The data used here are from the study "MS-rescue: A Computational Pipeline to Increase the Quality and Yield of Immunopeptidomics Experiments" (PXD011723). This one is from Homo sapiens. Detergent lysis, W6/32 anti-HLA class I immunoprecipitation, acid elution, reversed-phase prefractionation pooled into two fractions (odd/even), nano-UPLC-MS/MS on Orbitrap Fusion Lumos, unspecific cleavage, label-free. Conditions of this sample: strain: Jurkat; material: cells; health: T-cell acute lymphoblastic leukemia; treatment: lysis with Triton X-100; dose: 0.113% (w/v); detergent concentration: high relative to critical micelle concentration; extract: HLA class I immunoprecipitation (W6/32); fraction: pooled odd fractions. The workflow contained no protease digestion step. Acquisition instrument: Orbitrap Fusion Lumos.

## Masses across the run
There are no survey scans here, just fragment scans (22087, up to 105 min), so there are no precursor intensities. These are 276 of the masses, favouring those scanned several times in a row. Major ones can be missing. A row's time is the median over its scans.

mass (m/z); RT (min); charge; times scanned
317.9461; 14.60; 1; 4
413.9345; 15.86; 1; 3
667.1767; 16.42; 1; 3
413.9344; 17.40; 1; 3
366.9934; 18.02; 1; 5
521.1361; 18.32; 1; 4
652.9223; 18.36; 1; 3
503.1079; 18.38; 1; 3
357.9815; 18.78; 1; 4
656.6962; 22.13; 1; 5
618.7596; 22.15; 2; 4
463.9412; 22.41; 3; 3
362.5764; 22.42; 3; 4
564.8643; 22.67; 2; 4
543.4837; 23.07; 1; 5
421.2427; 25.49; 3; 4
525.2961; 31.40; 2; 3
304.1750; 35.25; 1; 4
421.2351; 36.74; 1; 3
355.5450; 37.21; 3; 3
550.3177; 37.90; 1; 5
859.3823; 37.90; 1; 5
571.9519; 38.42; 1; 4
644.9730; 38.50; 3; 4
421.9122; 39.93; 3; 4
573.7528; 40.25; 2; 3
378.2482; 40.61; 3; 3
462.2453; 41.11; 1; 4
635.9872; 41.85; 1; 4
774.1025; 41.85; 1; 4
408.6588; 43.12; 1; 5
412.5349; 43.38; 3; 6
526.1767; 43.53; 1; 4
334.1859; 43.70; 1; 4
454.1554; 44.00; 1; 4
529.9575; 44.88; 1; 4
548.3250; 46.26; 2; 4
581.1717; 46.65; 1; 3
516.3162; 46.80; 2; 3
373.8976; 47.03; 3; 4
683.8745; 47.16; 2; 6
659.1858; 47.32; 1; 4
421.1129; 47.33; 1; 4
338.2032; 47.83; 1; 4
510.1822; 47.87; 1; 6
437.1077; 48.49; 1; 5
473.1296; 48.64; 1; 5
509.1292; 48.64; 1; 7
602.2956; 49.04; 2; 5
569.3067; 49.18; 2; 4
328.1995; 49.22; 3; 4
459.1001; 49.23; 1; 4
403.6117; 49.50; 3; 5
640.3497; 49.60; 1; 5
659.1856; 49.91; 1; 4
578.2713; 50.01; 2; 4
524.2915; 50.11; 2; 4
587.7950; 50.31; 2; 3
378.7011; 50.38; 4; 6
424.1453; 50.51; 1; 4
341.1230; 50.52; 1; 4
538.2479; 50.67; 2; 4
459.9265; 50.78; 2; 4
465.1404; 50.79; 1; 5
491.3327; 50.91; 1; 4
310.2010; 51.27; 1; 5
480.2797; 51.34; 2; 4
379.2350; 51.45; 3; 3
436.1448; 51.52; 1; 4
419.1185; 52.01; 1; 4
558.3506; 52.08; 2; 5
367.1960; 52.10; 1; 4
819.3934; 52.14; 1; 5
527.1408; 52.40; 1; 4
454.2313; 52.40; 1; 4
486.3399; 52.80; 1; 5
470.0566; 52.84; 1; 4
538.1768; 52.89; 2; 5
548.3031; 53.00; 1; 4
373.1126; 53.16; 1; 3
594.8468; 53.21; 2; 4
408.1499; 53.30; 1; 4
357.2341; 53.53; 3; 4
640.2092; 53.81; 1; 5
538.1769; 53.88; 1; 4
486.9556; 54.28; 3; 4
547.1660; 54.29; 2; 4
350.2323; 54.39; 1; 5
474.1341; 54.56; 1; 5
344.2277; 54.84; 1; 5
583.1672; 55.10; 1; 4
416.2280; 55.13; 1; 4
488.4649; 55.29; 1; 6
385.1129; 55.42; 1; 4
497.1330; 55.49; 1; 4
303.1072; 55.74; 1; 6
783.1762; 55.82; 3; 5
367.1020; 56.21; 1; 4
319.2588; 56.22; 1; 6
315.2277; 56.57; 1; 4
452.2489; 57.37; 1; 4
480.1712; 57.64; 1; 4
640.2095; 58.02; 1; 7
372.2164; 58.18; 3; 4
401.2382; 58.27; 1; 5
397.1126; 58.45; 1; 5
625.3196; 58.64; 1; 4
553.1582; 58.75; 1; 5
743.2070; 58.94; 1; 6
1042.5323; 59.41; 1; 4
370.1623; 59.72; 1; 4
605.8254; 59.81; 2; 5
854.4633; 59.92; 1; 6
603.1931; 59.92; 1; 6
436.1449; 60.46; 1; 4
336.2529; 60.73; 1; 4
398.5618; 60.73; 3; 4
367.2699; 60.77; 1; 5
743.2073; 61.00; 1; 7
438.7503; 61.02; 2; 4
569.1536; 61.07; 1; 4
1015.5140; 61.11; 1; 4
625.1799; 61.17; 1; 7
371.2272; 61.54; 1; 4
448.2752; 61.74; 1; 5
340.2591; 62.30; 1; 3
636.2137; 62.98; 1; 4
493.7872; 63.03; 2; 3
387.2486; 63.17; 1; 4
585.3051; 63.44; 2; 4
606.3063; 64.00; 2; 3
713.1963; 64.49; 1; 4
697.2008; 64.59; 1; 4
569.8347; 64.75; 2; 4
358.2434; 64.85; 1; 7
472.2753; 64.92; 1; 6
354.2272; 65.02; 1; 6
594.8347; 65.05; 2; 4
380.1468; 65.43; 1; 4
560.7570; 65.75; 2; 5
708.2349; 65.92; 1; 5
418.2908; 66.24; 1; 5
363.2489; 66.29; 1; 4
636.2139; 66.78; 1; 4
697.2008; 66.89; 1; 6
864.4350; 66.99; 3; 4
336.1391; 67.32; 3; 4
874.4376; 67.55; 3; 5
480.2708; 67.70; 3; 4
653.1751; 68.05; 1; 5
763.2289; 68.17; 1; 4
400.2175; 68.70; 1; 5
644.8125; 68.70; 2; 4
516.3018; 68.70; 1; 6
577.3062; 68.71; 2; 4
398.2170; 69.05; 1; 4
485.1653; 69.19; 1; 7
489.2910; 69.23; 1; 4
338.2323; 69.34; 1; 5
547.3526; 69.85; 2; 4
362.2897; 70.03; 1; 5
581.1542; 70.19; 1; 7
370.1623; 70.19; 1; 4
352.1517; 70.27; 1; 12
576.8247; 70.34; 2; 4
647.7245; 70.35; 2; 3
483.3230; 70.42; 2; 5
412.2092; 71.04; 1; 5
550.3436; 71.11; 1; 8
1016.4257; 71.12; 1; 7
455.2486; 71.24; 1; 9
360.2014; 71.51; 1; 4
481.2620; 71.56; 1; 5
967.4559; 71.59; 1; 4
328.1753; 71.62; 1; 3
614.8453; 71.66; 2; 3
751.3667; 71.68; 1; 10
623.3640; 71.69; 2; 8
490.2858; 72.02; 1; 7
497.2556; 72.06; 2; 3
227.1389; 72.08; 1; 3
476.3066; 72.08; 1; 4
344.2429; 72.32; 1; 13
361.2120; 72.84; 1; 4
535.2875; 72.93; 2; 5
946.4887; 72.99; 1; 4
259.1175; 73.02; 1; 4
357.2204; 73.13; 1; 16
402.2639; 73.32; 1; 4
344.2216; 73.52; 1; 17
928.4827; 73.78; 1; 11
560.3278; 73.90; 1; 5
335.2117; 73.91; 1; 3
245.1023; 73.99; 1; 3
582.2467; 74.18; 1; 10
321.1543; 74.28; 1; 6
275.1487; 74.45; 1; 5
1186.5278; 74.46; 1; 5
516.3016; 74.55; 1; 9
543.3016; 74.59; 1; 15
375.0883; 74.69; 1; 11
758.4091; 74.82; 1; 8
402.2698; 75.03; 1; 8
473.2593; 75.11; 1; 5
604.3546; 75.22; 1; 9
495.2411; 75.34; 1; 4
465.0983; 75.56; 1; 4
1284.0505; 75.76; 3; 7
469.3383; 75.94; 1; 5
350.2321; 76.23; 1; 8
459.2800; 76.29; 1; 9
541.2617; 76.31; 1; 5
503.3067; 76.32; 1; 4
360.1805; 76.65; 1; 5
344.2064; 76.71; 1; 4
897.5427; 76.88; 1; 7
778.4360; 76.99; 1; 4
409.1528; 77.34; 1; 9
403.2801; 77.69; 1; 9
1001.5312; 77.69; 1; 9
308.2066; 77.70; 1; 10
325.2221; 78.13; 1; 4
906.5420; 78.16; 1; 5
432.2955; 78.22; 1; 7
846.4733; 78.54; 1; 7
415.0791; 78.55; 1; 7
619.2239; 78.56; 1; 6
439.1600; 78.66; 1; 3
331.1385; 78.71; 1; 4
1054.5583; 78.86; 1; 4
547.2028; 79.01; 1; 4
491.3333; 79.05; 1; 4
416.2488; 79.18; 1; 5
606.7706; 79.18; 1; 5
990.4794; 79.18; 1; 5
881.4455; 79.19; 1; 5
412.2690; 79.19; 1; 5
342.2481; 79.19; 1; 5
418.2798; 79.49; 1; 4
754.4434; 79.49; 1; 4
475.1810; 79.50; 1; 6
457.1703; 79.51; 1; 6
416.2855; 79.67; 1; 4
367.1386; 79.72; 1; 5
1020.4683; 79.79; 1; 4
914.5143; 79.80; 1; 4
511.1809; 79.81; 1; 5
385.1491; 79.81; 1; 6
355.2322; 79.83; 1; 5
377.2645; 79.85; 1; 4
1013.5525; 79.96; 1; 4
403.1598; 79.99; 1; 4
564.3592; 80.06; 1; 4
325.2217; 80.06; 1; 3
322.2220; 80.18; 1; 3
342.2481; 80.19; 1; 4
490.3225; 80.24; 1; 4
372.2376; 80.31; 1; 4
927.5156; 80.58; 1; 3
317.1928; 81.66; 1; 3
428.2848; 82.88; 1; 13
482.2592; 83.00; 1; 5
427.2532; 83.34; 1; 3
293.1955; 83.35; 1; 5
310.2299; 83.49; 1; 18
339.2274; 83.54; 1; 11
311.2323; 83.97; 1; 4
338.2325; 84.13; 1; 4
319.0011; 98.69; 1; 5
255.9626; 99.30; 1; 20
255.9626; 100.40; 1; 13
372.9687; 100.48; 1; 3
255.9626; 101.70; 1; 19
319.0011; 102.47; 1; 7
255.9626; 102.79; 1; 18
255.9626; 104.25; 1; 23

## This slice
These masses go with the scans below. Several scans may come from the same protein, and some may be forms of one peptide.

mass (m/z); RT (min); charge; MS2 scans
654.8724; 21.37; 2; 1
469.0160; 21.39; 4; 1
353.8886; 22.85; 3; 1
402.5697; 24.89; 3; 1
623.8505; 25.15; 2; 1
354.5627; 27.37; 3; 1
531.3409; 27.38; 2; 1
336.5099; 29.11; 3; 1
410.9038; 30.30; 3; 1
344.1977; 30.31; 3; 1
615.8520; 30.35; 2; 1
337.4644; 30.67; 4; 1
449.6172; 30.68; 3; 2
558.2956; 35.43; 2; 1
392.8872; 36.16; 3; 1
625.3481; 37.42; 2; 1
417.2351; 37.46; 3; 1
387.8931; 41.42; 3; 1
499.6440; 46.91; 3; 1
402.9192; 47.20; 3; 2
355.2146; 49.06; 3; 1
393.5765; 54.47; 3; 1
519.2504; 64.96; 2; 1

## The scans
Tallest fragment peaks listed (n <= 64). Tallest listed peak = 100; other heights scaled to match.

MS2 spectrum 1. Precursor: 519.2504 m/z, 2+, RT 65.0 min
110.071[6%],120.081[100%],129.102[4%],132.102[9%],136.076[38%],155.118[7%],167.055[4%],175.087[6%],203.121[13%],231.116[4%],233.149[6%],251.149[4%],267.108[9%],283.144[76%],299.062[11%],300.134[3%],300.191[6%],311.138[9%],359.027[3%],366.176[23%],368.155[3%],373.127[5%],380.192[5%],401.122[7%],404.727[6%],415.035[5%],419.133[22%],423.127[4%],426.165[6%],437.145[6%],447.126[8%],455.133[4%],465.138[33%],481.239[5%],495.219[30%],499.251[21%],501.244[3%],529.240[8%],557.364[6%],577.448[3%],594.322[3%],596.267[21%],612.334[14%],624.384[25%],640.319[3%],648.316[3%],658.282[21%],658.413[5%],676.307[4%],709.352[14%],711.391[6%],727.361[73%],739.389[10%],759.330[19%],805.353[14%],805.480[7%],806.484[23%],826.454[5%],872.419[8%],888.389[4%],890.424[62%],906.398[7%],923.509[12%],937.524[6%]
Ranked matches:
1) FYDLHETL, 0.99
Marked peaks: 110.071 = imm. H, 120.081 = imm. F, 132.102 = y1, 136.076 = imm. Y, 233.149 = y2, 251.149 = internal LH, 267.108 = internal HE, 283.144 = a2, 311.138 = b2, 366.176 = internal DLH, 368.155 = internal HET, 380.192 = internal LHE, 426.165 = b3, 481.239 = y4-H2O, 495.219 = internal DLHE, 499.251 = y4, 529.240 = internal YDLH, 594.322 = y5-H2O, 612.334 = y5, 648.316 = a5, 676.307 = b5, 709.352 = y6-H2O, 727.361 = y6, 805.353 = b6, 872.419 = y7-H2O, 888.389 = b7-H2O, 890.424 = y7, 906.398 = b7

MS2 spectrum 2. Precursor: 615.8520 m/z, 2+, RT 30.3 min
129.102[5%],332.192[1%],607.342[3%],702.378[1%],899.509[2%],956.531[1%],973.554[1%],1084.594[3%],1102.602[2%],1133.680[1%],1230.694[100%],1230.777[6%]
Ranked matches:
1) RMKLPSSVGQK, 0.90
Marked peaks: 129.102 = y1-H2O, 332.192 = y3, 607.342 = p-NH3++, 702.378 = y7, 899.509 = b8, 956.531 = b9, 1084.594 = b10, 1230.694 = p

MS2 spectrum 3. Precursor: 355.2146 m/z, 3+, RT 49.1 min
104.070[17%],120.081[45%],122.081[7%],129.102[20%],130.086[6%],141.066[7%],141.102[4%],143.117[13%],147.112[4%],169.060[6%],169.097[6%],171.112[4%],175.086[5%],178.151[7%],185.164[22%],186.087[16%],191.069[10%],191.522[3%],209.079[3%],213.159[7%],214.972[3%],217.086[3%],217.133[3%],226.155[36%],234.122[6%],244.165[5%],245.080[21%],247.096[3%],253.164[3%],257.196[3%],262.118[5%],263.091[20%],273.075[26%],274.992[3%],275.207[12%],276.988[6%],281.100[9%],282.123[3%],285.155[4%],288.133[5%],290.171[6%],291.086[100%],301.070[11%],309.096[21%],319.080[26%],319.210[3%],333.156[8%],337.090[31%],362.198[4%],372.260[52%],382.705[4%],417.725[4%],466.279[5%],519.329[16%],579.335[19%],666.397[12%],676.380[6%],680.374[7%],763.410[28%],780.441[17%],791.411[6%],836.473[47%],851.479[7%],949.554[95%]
Ranked matches:
1) LVANFFPKK, 0.99
Marked peaks: 120.081 = imm. F, 129.102 = y1-H2O, 130.086 = y1-NH3, 147.112 = y1, 185.164 = a2, 213.159 = b2, 257.196 = y2-H2O, 275.207 = y2, 285.155 = internal VAN, 333.156 = internal ANF, 372.260 = y3, 417.725 = y7-NH3++, 519.329 = y4, 666.397 = y5, 763.410 = y6-NH3, 780.441 = y6, 851.479 = y7

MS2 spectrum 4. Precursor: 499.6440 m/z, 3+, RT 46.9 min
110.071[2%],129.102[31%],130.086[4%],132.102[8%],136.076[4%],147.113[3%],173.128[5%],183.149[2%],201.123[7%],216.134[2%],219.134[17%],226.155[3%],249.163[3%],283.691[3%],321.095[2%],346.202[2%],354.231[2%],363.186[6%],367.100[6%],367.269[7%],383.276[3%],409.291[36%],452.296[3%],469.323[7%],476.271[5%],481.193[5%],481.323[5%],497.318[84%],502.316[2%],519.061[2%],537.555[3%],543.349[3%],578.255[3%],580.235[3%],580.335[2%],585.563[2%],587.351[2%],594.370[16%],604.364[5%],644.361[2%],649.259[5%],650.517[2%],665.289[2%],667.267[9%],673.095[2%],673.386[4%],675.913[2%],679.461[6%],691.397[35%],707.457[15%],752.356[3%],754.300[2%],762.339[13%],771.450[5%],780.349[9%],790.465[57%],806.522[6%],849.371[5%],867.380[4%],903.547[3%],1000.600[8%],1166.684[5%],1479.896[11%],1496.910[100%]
Ranked matches:
1) RLLNPLVSKISEK, 0.99
Marked peaks: 129.102 = y1-H2O, 130.086 = y1-NH3, 147.113 = y1, 173.128 = internal IS-CO, 201.123 = internal IS, 216.134 = internal SK, 249.163 = b4++, 346.202 = y6++, 354.231 = b6++, 363.186 = y3, 383.276 = b3, 469.323 = a4, 476.271 = y4, 497.318 = b4, 594.370 = b5, 604.364 = y5, 673.386 = y6-H2O, 675.913 = b12++, 679.461 = a6, 691.397 = y6, 707.457 = b6, 790.465 = y7, 806.522 = b7, 903.547 = y8, 1000.600 = y9, 1496.910 = p

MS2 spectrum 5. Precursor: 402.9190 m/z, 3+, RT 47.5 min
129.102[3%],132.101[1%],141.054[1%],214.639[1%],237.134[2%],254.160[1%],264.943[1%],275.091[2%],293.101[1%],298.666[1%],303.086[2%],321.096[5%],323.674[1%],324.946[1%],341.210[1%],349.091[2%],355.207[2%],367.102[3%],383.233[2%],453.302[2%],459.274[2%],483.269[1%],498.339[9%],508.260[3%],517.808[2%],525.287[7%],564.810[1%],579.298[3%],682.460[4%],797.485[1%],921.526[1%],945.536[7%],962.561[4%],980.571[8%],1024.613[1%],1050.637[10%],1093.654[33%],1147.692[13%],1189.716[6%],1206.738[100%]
Ranked matches:
1) RPRDALPRLL, 0.99
Marked peaks: 132.101 = y1, 237.134 = b2-NH3, 254.160 = b2, 298.666 = b5++, 355.207 = b6++, 498.339 = y4, 508.260 = b4-NH3, 525.287 = b4, 579.298 = b5-NH3, 682.460 = y6, 797.485 = y7, 945.536 = b8-NH3, 962.561 = b8, 1050.637 = y9, 1206.738 = p

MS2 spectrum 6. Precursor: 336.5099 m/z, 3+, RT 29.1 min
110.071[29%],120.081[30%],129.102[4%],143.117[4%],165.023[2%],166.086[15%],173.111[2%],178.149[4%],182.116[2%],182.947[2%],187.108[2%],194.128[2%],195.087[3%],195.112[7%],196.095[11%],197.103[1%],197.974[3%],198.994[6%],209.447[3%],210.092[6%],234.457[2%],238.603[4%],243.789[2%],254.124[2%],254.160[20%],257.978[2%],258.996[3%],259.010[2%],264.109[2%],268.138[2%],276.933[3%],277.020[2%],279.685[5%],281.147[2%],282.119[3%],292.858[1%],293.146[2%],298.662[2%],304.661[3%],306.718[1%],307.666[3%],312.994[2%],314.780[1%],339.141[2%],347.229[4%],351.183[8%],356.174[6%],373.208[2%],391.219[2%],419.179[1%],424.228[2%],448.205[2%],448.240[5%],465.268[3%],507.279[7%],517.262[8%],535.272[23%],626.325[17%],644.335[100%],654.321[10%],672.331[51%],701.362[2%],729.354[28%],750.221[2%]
Ranked matches:
1) RPHGSHGLF, 0.99
Marked peaks: 110.071 = imm. H, 120.081 = imm. F, 166.086 = y1, 187.108 = b3-H2O++, 195.087 = internal HG, 254.160 = b2, 264.109 = internal HGS-H2O, 268.138 = b5++, 282.119 = internal HGS, 339.141 = internal GSHG, 356.174 = b7-H2O++, 373.208 = b3-H2O, 391.219 = b3, 419.179 = internal HGSH, 448.240 = b4, 507.279 = a5, 517.262 = b5-H2O, 535.272 = b5, 644.335 = a6, 654.321 = b6-H2O, 672.331 = b6, 701.362 = a7, 729.354 = b7

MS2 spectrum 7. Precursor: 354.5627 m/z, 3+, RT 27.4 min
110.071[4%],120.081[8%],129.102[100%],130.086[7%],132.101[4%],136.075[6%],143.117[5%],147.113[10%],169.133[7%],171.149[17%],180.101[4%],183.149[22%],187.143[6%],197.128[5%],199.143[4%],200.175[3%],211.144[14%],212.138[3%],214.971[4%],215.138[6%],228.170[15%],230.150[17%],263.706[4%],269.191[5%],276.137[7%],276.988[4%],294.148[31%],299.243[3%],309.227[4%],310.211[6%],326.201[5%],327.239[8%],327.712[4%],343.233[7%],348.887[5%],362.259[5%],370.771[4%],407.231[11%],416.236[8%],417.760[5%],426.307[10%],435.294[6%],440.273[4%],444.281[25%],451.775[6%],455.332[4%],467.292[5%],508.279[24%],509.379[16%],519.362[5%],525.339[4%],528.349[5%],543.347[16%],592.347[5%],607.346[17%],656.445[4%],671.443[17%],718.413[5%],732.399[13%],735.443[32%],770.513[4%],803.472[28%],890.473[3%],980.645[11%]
Ranked matches:
1) KVVKVTIM[Oxidation]K, 0.99
Marked peaks: 129.102 = y1-H2O, 130.086 = y1-NH3, 147.113 = y1, 200.175 = a2, 211.144 = b2-NH3, 228.170 = b2, 230.150 = y2-CH4SO, 269.191 = b5-NH3++, 276.137 = y2-H2O, 294.148 = y2, 299.243 = a3, 309.227 = b3-H2O, 310.211 = b3-NH3, 327.239 = b3, 343.233 = y3-CH4SO, 348.887 = p-NH3+++, 407.231 = y3, 417.760 = y7++, 426.307 = internal VVKV, 435.294 = y8-CH4SO++, 444.281 = y4-CH4SO, 455.332 = b4, 467.292 = y8++, 508.279 = y4, 543.347 = y5-CH4SO, 607.346 = y5, 671.443 = y6-CH4SO, 718.413 = y6-NH3, 735.443 = y6, 770.513 = y7-CH4SO

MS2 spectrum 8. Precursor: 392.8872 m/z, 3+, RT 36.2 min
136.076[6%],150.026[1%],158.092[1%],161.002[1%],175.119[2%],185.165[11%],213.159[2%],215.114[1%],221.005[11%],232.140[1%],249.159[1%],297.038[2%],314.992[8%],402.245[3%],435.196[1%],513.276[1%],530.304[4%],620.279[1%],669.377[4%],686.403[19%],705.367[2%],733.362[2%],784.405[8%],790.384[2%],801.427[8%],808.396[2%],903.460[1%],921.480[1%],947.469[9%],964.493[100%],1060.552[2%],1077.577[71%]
Ranked matches:
1) VLYDRQGIGR, 0.99
Marked peaks: 136.076 = imm. Y, 158.092 = y1-NH3, 175.119 = y1, 185.165 = a2, 213.159 = b2, 215.114 = y2-NH3, 232.140 = y2, 402.245 = y4, 435.196 = internal YDR, 513.276 = y5-NH3, 530.304 = y5, 669.377 = y6-NH3, 686.403 = y6, 784.405 = y7-NH3, 801.427 = y7, 947.469 = y8-NH3, 964.493 = y8, 1060.552 = y9-NH3, 1077.577 = y9

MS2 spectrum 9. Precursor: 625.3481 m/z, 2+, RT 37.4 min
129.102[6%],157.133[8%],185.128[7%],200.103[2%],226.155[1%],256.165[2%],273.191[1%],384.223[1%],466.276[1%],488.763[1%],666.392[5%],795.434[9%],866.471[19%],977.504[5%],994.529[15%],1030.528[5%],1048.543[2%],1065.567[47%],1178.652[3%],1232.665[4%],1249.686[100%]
Ranked matches:
1) AIAQAESLRYK, 0.99
Marked peaks: 129.102 = y1-H2O, 157.133 = a2, 185.128 = b2, 200.103 = internal AQ, 256.165 = b3, 384.223 = b4, 466.276 = y3, 488.763 = y8-H2O++, 666.392 = y5, 795.434 = y6, 866.471 = y7, 977.504 = y8-NH3, 994.529 = y8, 1048.543 = y9-NH3, 1065.567 = y9, 1178.652 = y10, 1249.686 = p

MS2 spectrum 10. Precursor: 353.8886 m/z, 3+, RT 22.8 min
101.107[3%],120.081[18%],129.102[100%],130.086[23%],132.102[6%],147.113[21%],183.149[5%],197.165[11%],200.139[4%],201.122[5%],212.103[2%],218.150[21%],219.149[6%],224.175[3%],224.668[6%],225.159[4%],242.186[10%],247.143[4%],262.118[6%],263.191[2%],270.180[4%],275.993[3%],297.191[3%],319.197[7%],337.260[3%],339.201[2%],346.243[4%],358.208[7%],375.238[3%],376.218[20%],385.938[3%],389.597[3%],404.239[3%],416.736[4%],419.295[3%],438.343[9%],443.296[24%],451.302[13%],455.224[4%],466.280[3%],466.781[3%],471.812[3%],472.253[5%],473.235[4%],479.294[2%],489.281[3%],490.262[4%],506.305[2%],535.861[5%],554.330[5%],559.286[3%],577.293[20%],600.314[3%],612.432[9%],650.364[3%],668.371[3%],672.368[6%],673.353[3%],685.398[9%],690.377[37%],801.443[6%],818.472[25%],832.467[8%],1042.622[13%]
Ranked matches:
1) KIKLSNGTAK, 0.99
Marked peaks: 101.107 = a1, 129.102 = y1-H2O, 130.086 = y1-NH3, 147.113 = y1, 200.139 = y2-H2O, 201.122 = y2-NH3, 218.150 = y2, 224.175 = b2-H2O, 225.159 = b2-NH3, 242.186 = b2, 319.197 = y3, 358.208 = y4-H2O, 376.218 = y4, 466.280 = y9++, 472.253 = y5-H2O, 473.235 = y5-NH3, 490.262 = y5, 559.286 = y6-H2O, 577.293 = y6, 672.368 = y7-H2O, 673.353 = y7-NH3, 690.377 = y7, 801.443 = y8-NH3, 818.472 = y8
Probably mixed in: KVFNQPKAK [z=3] - 346.243 = y3, 375.238 = b3, 443.296 = y4, 489.281 = b4, 685.398 = y6, 832.467 = y7

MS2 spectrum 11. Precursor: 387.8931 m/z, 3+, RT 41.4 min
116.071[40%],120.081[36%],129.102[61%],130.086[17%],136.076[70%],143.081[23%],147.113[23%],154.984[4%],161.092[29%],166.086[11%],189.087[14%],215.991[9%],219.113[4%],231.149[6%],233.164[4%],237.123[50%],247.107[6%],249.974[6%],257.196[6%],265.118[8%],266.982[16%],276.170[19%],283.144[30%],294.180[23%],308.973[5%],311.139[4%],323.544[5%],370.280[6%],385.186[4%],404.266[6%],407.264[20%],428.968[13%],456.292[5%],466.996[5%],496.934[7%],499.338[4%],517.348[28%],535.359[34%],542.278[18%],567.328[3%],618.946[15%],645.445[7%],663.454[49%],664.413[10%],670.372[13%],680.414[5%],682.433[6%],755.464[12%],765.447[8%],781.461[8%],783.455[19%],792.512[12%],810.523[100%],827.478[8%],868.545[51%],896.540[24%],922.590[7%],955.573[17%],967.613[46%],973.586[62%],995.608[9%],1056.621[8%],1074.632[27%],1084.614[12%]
Ranked matches:
1) STYFKKLFK, 0.99
Marked peaks: 120.081 = imm. F, 129.102 = y1-H2O, 130.086 = y1-NH3, 136.076 = imm. Y, 147.113 = y1, 161.092 = a2, 189.087 = b2, 237.123 = internal TY-CO, 247.107 = internal TY-H2O, 257.196 = internal KK, 265.118 = internal TY, 276.170 = y2-H2O, 283.144 = internal YF-CO, 294.180 = y2, 311.139 = internal YF, 370.280 = internal KKL, 404.266 = internal FKK, 407.264 = y3, 517.348 = y4-H2O, 535.359 = y4, 567.328 = internal YFKK, 663.454 = y5, 810.523 = y6, 973.586 = y7, 1056.621 = y8-H2O, 1074.632 = y8

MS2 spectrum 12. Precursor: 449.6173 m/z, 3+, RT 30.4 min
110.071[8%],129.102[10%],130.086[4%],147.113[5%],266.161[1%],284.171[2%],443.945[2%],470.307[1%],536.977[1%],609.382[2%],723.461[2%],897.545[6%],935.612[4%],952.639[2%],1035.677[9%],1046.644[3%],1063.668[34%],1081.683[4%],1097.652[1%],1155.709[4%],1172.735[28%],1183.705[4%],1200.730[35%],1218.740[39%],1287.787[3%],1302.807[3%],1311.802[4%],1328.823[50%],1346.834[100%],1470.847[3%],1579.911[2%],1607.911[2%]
Ranked matches:
1) RLVTPRVLQHK, 0.99
Marked peaks: 110.071 = imm. H, 129.102 = y1-H2O, 130.086 = y1-NH3, 147.113 = y1, 266.161 = y2-H2O, 284.171 = y2, 443.945 = p-NH3+++, 470.307 = b4, 723.461 = b6, 935.612 = b8, 1035.677 = a9, 1046.644 = b9-NH3, 1063.668 = b9, 1172.735 = a10, 1183.705 = b10-NH3, 1200.730 = b10, 1346.834 = p

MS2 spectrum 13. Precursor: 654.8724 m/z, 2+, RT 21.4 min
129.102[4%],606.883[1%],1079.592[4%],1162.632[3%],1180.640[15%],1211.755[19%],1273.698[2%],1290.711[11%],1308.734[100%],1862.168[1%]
Ranked matches:
1) KTGNKIRYNSK, 0.90
Marked peaks: 129.102 = y1-H2O, 1079.592 = y9, 1162.632 = b10, 1180.640 = y10, 1308.734 = p

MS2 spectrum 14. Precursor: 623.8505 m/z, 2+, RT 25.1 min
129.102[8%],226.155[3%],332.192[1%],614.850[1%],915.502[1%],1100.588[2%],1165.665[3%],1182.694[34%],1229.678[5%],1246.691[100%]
Against scan 2, the neutral mass is about 16.00 Da heavier. The peaks in common include that scan's y3. Moved by the same mass: that scan's b8 to 915.502, b10 to 1100.588.
Ranked matches:
1) RM[Oxidation]KLPSSVGQK, 0.60
2) another sequence or form, 0.40
Marked peaks: 129.102 = y1-H2O, 332.192 = y3, 614.850 = p-H2O++, 915.502 = b8, 1100.588 = b10, 1246.691 = p

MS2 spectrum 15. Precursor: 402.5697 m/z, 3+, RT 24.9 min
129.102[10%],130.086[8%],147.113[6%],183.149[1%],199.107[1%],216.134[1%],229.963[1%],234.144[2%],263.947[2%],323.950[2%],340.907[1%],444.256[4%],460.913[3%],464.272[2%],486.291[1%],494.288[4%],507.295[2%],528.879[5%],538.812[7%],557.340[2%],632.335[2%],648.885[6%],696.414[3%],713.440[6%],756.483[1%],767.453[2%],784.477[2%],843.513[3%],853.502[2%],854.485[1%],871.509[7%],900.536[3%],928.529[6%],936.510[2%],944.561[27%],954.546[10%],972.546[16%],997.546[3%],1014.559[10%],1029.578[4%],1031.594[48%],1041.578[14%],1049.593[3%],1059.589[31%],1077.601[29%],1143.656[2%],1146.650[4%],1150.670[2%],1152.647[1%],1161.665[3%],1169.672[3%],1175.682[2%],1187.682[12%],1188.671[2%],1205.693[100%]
Ranked matches:
1) RLSSLRASTSK, 0.99
Marked peaks: 129.102 = y1-H2O, 130.086 = y1-NH3, 147.113 = y1, 216.134 = y2-H2O, 234.144 = y2, 444.256 = b4, 557.340 = b5, 632.335 = y6-NH3, 696.414 = b6-NH3, 713.440 = b6, 756.483 = a7, 767.453 = b7-NH3, 784.477 = b7, 843.513 = a8, 853.502 = b8-H2O, 854.485 = b8-NH3, 871.509 = b8, 936.510 = y9, 954.546 = b9-H2O, 1031.594 = a10, 1041.578 = b10-H2O, 1049.593 = y10, 1059.589 = b10, 1205.693 = p

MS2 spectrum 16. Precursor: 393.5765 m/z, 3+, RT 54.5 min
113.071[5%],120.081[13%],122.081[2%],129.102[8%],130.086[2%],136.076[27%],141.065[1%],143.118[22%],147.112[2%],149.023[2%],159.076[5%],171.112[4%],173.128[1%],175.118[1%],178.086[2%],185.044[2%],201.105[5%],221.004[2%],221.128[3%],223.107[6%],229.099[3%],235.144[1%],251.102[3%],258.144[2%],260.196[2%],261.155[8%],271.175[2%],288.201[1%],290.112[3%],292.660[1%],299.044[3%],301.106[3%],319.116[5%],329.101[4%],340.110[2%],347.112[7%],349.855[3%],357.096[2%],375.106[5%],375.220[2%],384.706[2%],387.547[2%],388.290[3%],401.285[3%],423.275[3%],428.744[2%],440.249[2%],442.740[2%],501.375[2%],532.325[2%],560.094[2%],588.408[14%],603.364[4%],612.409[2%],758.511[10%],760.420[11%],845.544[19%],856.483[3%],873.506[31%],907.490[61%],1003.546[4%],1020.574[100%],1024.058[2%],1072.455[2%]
Ranked matches:
1) AVYSGISLKLK, 0.99
Marked peaks: 129.102 = y1-H2O, 130.086 = y1-NH3, 136.076 = imm. Y, 143.118 = a2, 147.112 = y1, 171.112 = b2, 258.144 = internal SGI, 260.196 = y2, 388.290 = y3, 423.275 = y8++, 501.375 = y4, 588.408 = y5, 758.511 = y7, 845.544 = y8

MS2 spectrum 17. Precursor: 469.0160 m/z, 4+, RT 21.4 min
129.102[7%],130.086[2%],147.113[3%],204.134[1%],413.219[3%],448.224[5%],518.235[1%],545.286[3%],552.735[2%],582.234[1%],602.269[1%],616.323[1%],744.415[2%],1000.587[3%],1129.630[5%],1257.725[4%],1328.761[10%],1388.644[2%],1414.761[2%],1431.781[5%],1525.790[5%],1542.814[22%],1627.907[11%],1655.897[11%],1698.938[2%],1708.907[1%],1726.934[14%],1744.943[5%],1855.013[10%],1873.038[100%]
Ranked matches:
1) RMKEAKEKRQEQIAK, 0.99
Marked peaks: 129.102 = y1-H2O, 130.086 = y1-NH3, 147.113 = y1, 545.286 = b4, 616.323 = b5, 744.415 = b6, 1000.587 = y8, 1129.630 = y9, 1257.725 = y10, 1328.761 = y11, 1414.761 = b11, 1525.790 = b12-NH3, 1542.814 = b12, 1627.907 = a13, 1655.897 = b13, 1698.938 = y14-H2O, 1726.934 = b14, 1873.038 = p

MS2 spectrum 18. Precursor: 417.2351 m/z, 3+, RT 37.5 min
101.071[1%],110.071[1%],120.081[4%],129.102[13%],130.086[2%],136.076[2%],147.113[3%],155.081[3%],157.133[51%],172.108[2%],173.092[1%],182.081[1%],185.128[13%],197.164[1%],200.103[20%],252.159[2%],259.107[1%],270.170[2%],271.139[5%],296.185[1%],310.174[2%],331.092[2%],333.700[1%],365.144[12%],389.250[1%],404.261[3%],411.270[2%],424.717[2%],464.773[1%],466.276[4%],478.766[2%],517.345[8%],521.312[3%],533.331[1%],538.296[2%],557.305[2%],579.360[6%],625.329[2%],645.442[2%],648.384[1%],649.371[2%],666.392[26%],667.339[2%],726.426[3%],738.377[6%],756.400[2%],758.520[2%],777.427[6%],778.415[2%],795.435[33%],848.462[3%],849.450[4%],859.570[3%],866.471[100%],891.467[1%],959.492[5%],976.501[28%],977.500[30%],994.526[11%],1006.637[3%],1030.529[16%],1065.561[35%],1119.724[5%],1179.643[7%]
Same neutral mass as scan 9, at another charge and at about the same time. Recurring here: that scan's b2, y3, y5, y6, y7, y8 and y9.
Ranked matches:
1) AIAQAESLRYK, 0.99
Marked peaks: 101.071 = imm. Q, 129.102 = y1-H2O, 130.086 = y1-NH3, 136.076 = imm. Y, 147.113 = y1, 157.133 = a2, 172.108 = internal AQ-CO, 185.128 = b2, 200.103 = internal AQ, 271.139 = internal AQA, 310.174 = y2, 333.700 = y5++, 466.276 = y3, 579.360 = y4, 648.384 = y5-H2O, 649.371 = y5-NH3, 666.392 = y5, 777.427 = y6-H2O, 778.415 = y6-NH3, 795.435 = y6, 848.462 = y7-H2O, 849.450 = y7-NH3, 866.471 = y7, 977.500 = y8-NH3, 994.526 = y8, 1065.561 = y9

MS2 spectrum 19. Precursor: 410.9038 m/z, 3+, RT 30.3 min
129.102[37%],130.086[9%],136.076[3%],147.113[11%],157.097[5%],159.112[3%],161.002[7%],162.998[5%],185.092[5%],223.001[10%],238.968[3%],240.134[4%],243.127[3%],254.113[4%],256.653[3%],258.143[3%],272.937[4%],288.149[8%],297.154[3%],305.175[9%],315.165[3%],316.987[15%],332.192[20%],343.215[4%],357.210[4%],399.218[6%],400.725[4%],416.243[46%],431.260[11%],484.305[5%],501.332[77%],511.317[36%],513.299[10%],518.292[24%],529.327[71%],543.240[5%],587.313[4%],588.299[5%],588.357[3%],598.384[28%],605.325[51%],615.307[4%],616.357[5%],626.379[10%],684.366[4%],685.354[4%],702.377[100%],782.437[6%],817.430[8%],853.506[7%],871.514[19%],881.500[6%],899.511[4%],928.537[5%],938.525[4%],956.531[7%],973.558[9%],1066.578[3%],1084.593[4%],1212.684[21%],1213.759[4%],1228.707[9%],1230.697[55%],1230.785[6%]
The same neutral mass as scan 2, in a different charge state and at about the same time. The peaks in common include that scan's b8, b9, b10, y3 and y7.
Ranked matches:
1) RMKLPSSVGQK, 0.99
Marked peaks: 129.102 = y1-H2O, 130.086 = y1-NH3, 147.113 = y1, 157.097 = internal VG, 185.092 = internal PS, 256.653 = b4-NH3++, 258.143 = y2-NH3, 288.149 = b2, 315.165 = y3-NH3, 332.192 = y3, 357.210 = b6++, 399.218 = b3-NH3, 400.725 = b7++, 416.243 = b3, 431.260 = y4, 501.332 = a4, 511.317 = b4-H2O, 518.292 = y5, 529.327 = b4, 587.313 = y6-H2O, 588.299 = y6-NH3, 598.384 = a5, 605.325 = y6, 626.379 = b5, 684.366 = y7-H2O, 685.354 = y7-NH3, 702.377 = y7, 782.437 = b7-H2O, 871.514 = a8, 881.500 = b8-H2O, 899.511 = b8, 928.537 = a9, 938.525 = b9-H2O, 956.531 = b9, 1066.578 = b10-H2O, 1084.593 = b10, 1230.697 = p

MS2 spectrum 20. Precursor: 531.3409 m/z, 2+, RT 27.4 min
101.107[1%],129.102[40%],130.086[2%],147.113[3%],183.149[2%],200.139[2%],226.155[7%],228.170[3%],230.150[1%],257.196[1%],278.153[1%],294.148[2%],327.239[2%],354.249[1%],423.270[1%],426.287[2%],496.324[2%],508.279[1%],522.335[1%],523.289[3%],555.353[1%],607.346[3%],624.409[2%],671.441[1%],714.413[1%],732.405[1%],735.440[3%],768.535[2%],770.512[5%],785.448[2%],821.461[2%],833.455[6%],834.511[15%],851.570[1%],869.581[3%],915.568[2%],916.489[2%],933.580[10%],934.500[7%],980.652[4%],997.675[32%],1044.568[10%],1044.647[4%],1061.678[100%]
Same neutral mass as scan 7, in a different charge state and at about the same time. Recurring here: scan 7's b2, b3, y1, y2, y4, y5 and y6.
Ranked matches:
1) KVVKVTIM[Oxidation]K, 0.99
Marked peaks: 101.107 = a1, 129.102 = y1-H2O, 130.086 = y1-NH3, 147.113 = y1, 228.170 = b2, 230.150 = y2-CH4SO, 294.148 = y2, 327.239 = b3, 508.279 = y4, 522.335 = p-H2O++, 607.346 = y5, 671.441 = y6-CH4SO, 735.440 = y6, 768.535 = b7, 770.512 = y7-CH4SO, 834.511 = y7, 851.570 = b8-CH4SO, 869.581 = y8-CH4SO, 915.568 = b8, 933.580 = y8, 1061.678 = p

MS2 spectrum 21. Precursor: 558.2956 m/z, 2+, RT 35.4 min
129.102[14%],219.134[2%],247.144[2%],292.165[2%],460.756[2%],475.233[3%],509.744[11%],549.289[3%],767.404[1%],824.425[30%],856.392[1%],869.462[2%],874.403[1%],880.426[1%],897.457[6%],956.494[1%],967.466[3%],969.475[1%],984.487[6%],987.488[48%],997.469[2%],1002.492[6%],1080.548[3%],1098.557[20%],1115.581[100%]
Ranked matches:
1) KYGTRYGASL, 0.99
Marked peaks: 219.134 = y2, 292.165 = b2, 549.289 = p-H2O++, 767.404 = y7, 824.425 = y8, 869.462 = a8, 880.426 = b8-NH3, 897.457 = b8, 956.494 = a9, 967.466 = b9-NH3, 969.475 = y9-H2O, 984.487 = b9, 987.488 = y9, 1115.581 = p

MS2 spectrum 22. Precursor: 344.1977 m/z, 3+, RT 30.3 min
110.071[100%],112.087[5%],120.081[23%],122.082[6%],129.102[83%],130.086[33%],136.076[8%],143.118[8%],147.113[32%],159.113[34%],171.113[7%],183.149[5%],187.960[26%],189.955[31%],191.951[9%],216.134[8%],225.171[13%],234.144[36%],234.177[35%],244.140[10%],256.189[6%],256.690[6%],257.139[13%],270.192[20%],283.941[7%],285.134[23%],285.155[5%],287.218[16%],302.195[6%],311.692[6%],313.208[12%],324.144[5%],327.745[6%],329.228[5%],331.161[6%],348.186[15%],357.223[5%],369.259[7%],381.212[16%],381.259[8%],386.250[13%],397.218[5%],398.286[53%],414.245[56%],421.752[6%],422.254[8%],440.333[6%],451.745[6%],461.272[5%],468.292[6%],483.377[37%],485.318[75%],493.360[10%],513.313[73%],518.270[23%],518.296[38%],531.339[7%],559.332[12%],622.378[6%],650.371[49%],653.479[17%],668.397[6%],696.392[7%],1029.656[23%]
Ranked matches:
1) RSLGVHFSK, 0.99
Marked peaks: 110.071 = imm. H, 112.087 = imm. R-NH3, 120.081 = imm. F, 129.102 = y1-H2O, 130.086 = y1-NH3, 147.113 = y1, 216.134 = y2-H2O, 234.144 = y2, 244.140 = b2, 329.228 = a3, 357.223 = b3, 381.212 = y3, 386.250 = a4, 397.218 = b4-NH3, 414.245 = b4, 485.318 = a5, 513.313 = b5, 518.270 = y4, 622.378 = a6, 650.371 = b6
Probably mixed in: RIKIGLNSK [z=3] - 270.192 = b2, 348.186 = y3, 398.286 = b3, 461.272 = y4, 518.296 = y5

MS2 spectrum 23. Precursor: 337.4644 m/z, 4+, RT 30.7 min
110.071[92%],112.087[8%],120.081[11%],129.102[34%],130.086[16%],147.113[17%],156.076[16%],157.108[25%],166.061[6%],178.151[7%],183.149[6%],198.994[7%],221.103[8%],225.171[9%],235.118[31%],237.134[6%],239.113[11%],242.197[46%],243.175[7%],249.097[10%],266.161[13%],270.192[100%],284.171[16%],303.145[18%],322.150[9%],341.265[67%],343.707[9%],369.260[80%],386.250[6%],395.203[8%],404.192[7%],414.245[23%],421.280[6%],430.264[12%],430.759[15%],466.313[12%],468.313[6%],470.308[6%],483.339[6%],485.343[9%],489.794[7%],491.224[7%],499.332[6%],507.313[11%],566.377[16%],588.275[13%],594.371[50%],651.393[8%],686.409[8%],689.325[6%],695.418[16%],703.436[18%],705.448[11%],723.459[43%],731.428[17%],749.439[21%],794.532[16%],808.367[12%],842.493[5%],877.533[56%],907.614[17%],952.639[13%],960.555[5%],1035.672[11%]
The same neutral mass as scan 12, at another charge and at about the same time. Recurring here: that scan's b4, b6, y1 and y2.
Ranked matches:
1) RLVTPRVLQHK, 0.99
Marked peaks: 110.071 = imm. H, 112.087 = imm. R-NH3, 129.102 = y1-H2O, 130.086 = y1-NH3, 147.113 = y1, 242.197 = a2, 266.161 = y2-H2O, 270.192 = b2, 284.171 = y2, 341.265 = a3, 369.260 = b3, 395.203 = y3-NH3, 430.759 = y7-NH3++, 466.313 = internal PRVL, 468.313 = b8++, 470.308 = b4, 489.794 = y8++, 594.371 = internal PRVLQ, 705.448 = b6-H2O, 723.459 = b6, 731.428 = internal PRVLQH, 877.533 = y7

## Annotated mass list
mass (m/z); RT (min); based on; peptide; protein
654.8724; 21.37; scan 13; KTGNKIRYNSK; RPL39 (or a close relative)
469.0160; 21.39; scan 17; RMKEAKEKRQEQIAK; RPS6
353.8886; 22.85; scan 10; KIKLSNGTAK; ARL4C
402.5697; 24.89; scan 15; RLSSLRASTSK; RPS6
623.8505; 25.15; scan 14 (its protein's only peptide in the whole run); RM[Oxidation]KLPSSVGQK (uncertain); DMAP1, if the peptide is right (rests on one peptide)
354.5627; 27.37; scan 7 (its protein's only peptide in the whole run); KVVKVTIM[Oxidation]K; ZCRB1 (rests on one peptide)
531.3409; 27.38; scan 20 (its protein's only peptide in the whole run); KVVKVTIM[Oxidation]K; ZCRB1 (rests on one peptide)
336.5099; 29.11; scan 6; RPHGSHGLF; GPAA1
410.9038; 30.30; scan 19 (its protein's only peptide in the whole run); RMKLPSSVGQK; DMAP1 (rests on one peptide)
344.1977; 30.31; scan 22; RSLGVHFSK; ACAP1 (or a close relative)
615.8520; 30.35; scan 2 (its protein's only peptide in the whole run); RMKLPSSVGQK; DMAP1 (rests on one peptide)
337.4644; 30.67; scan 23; RLVTPRVLQHK; RPS6
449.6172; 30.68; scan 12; RLVTPRVLQHK; RPS6
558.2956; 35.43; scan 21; KYGTRYGASL; RPL37A
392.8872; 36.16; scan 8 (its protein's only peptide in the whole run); VLYDRQGIGR; COPS6 (rests on one peptide)
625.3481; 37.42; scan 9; AIAQAESLRYK; RPS3
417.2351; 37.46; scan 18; AIAQAESLRYK; RPS3
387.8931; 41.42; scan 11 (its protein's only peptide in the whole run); STYFKKLFK; ZBTB14 (rests on one peptide)
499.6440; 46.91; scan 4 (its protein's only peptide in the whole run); RLLNPLVSKISEK; NOL10 (rests on one peptide)
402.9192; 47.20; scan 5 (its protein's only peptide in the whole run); RPRDALPRLL; DNAAF5 (rests on one peptide)
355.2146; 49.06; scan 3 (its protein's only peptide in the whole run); LVANFFPKK; PSME3 (rests on one peptide)
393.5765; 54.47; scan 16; AVYSGISLKLK; URB2
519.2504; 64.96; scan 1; FYDLHETL; TRIM23

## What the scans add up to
- Scans 12, 15, 17 and 23: 3 peptides of Small ribosomal subunit protein eS6 (RPS6, P62753). These scans cover residues 178-188, 216-230 and 233-243 of its 249 residues.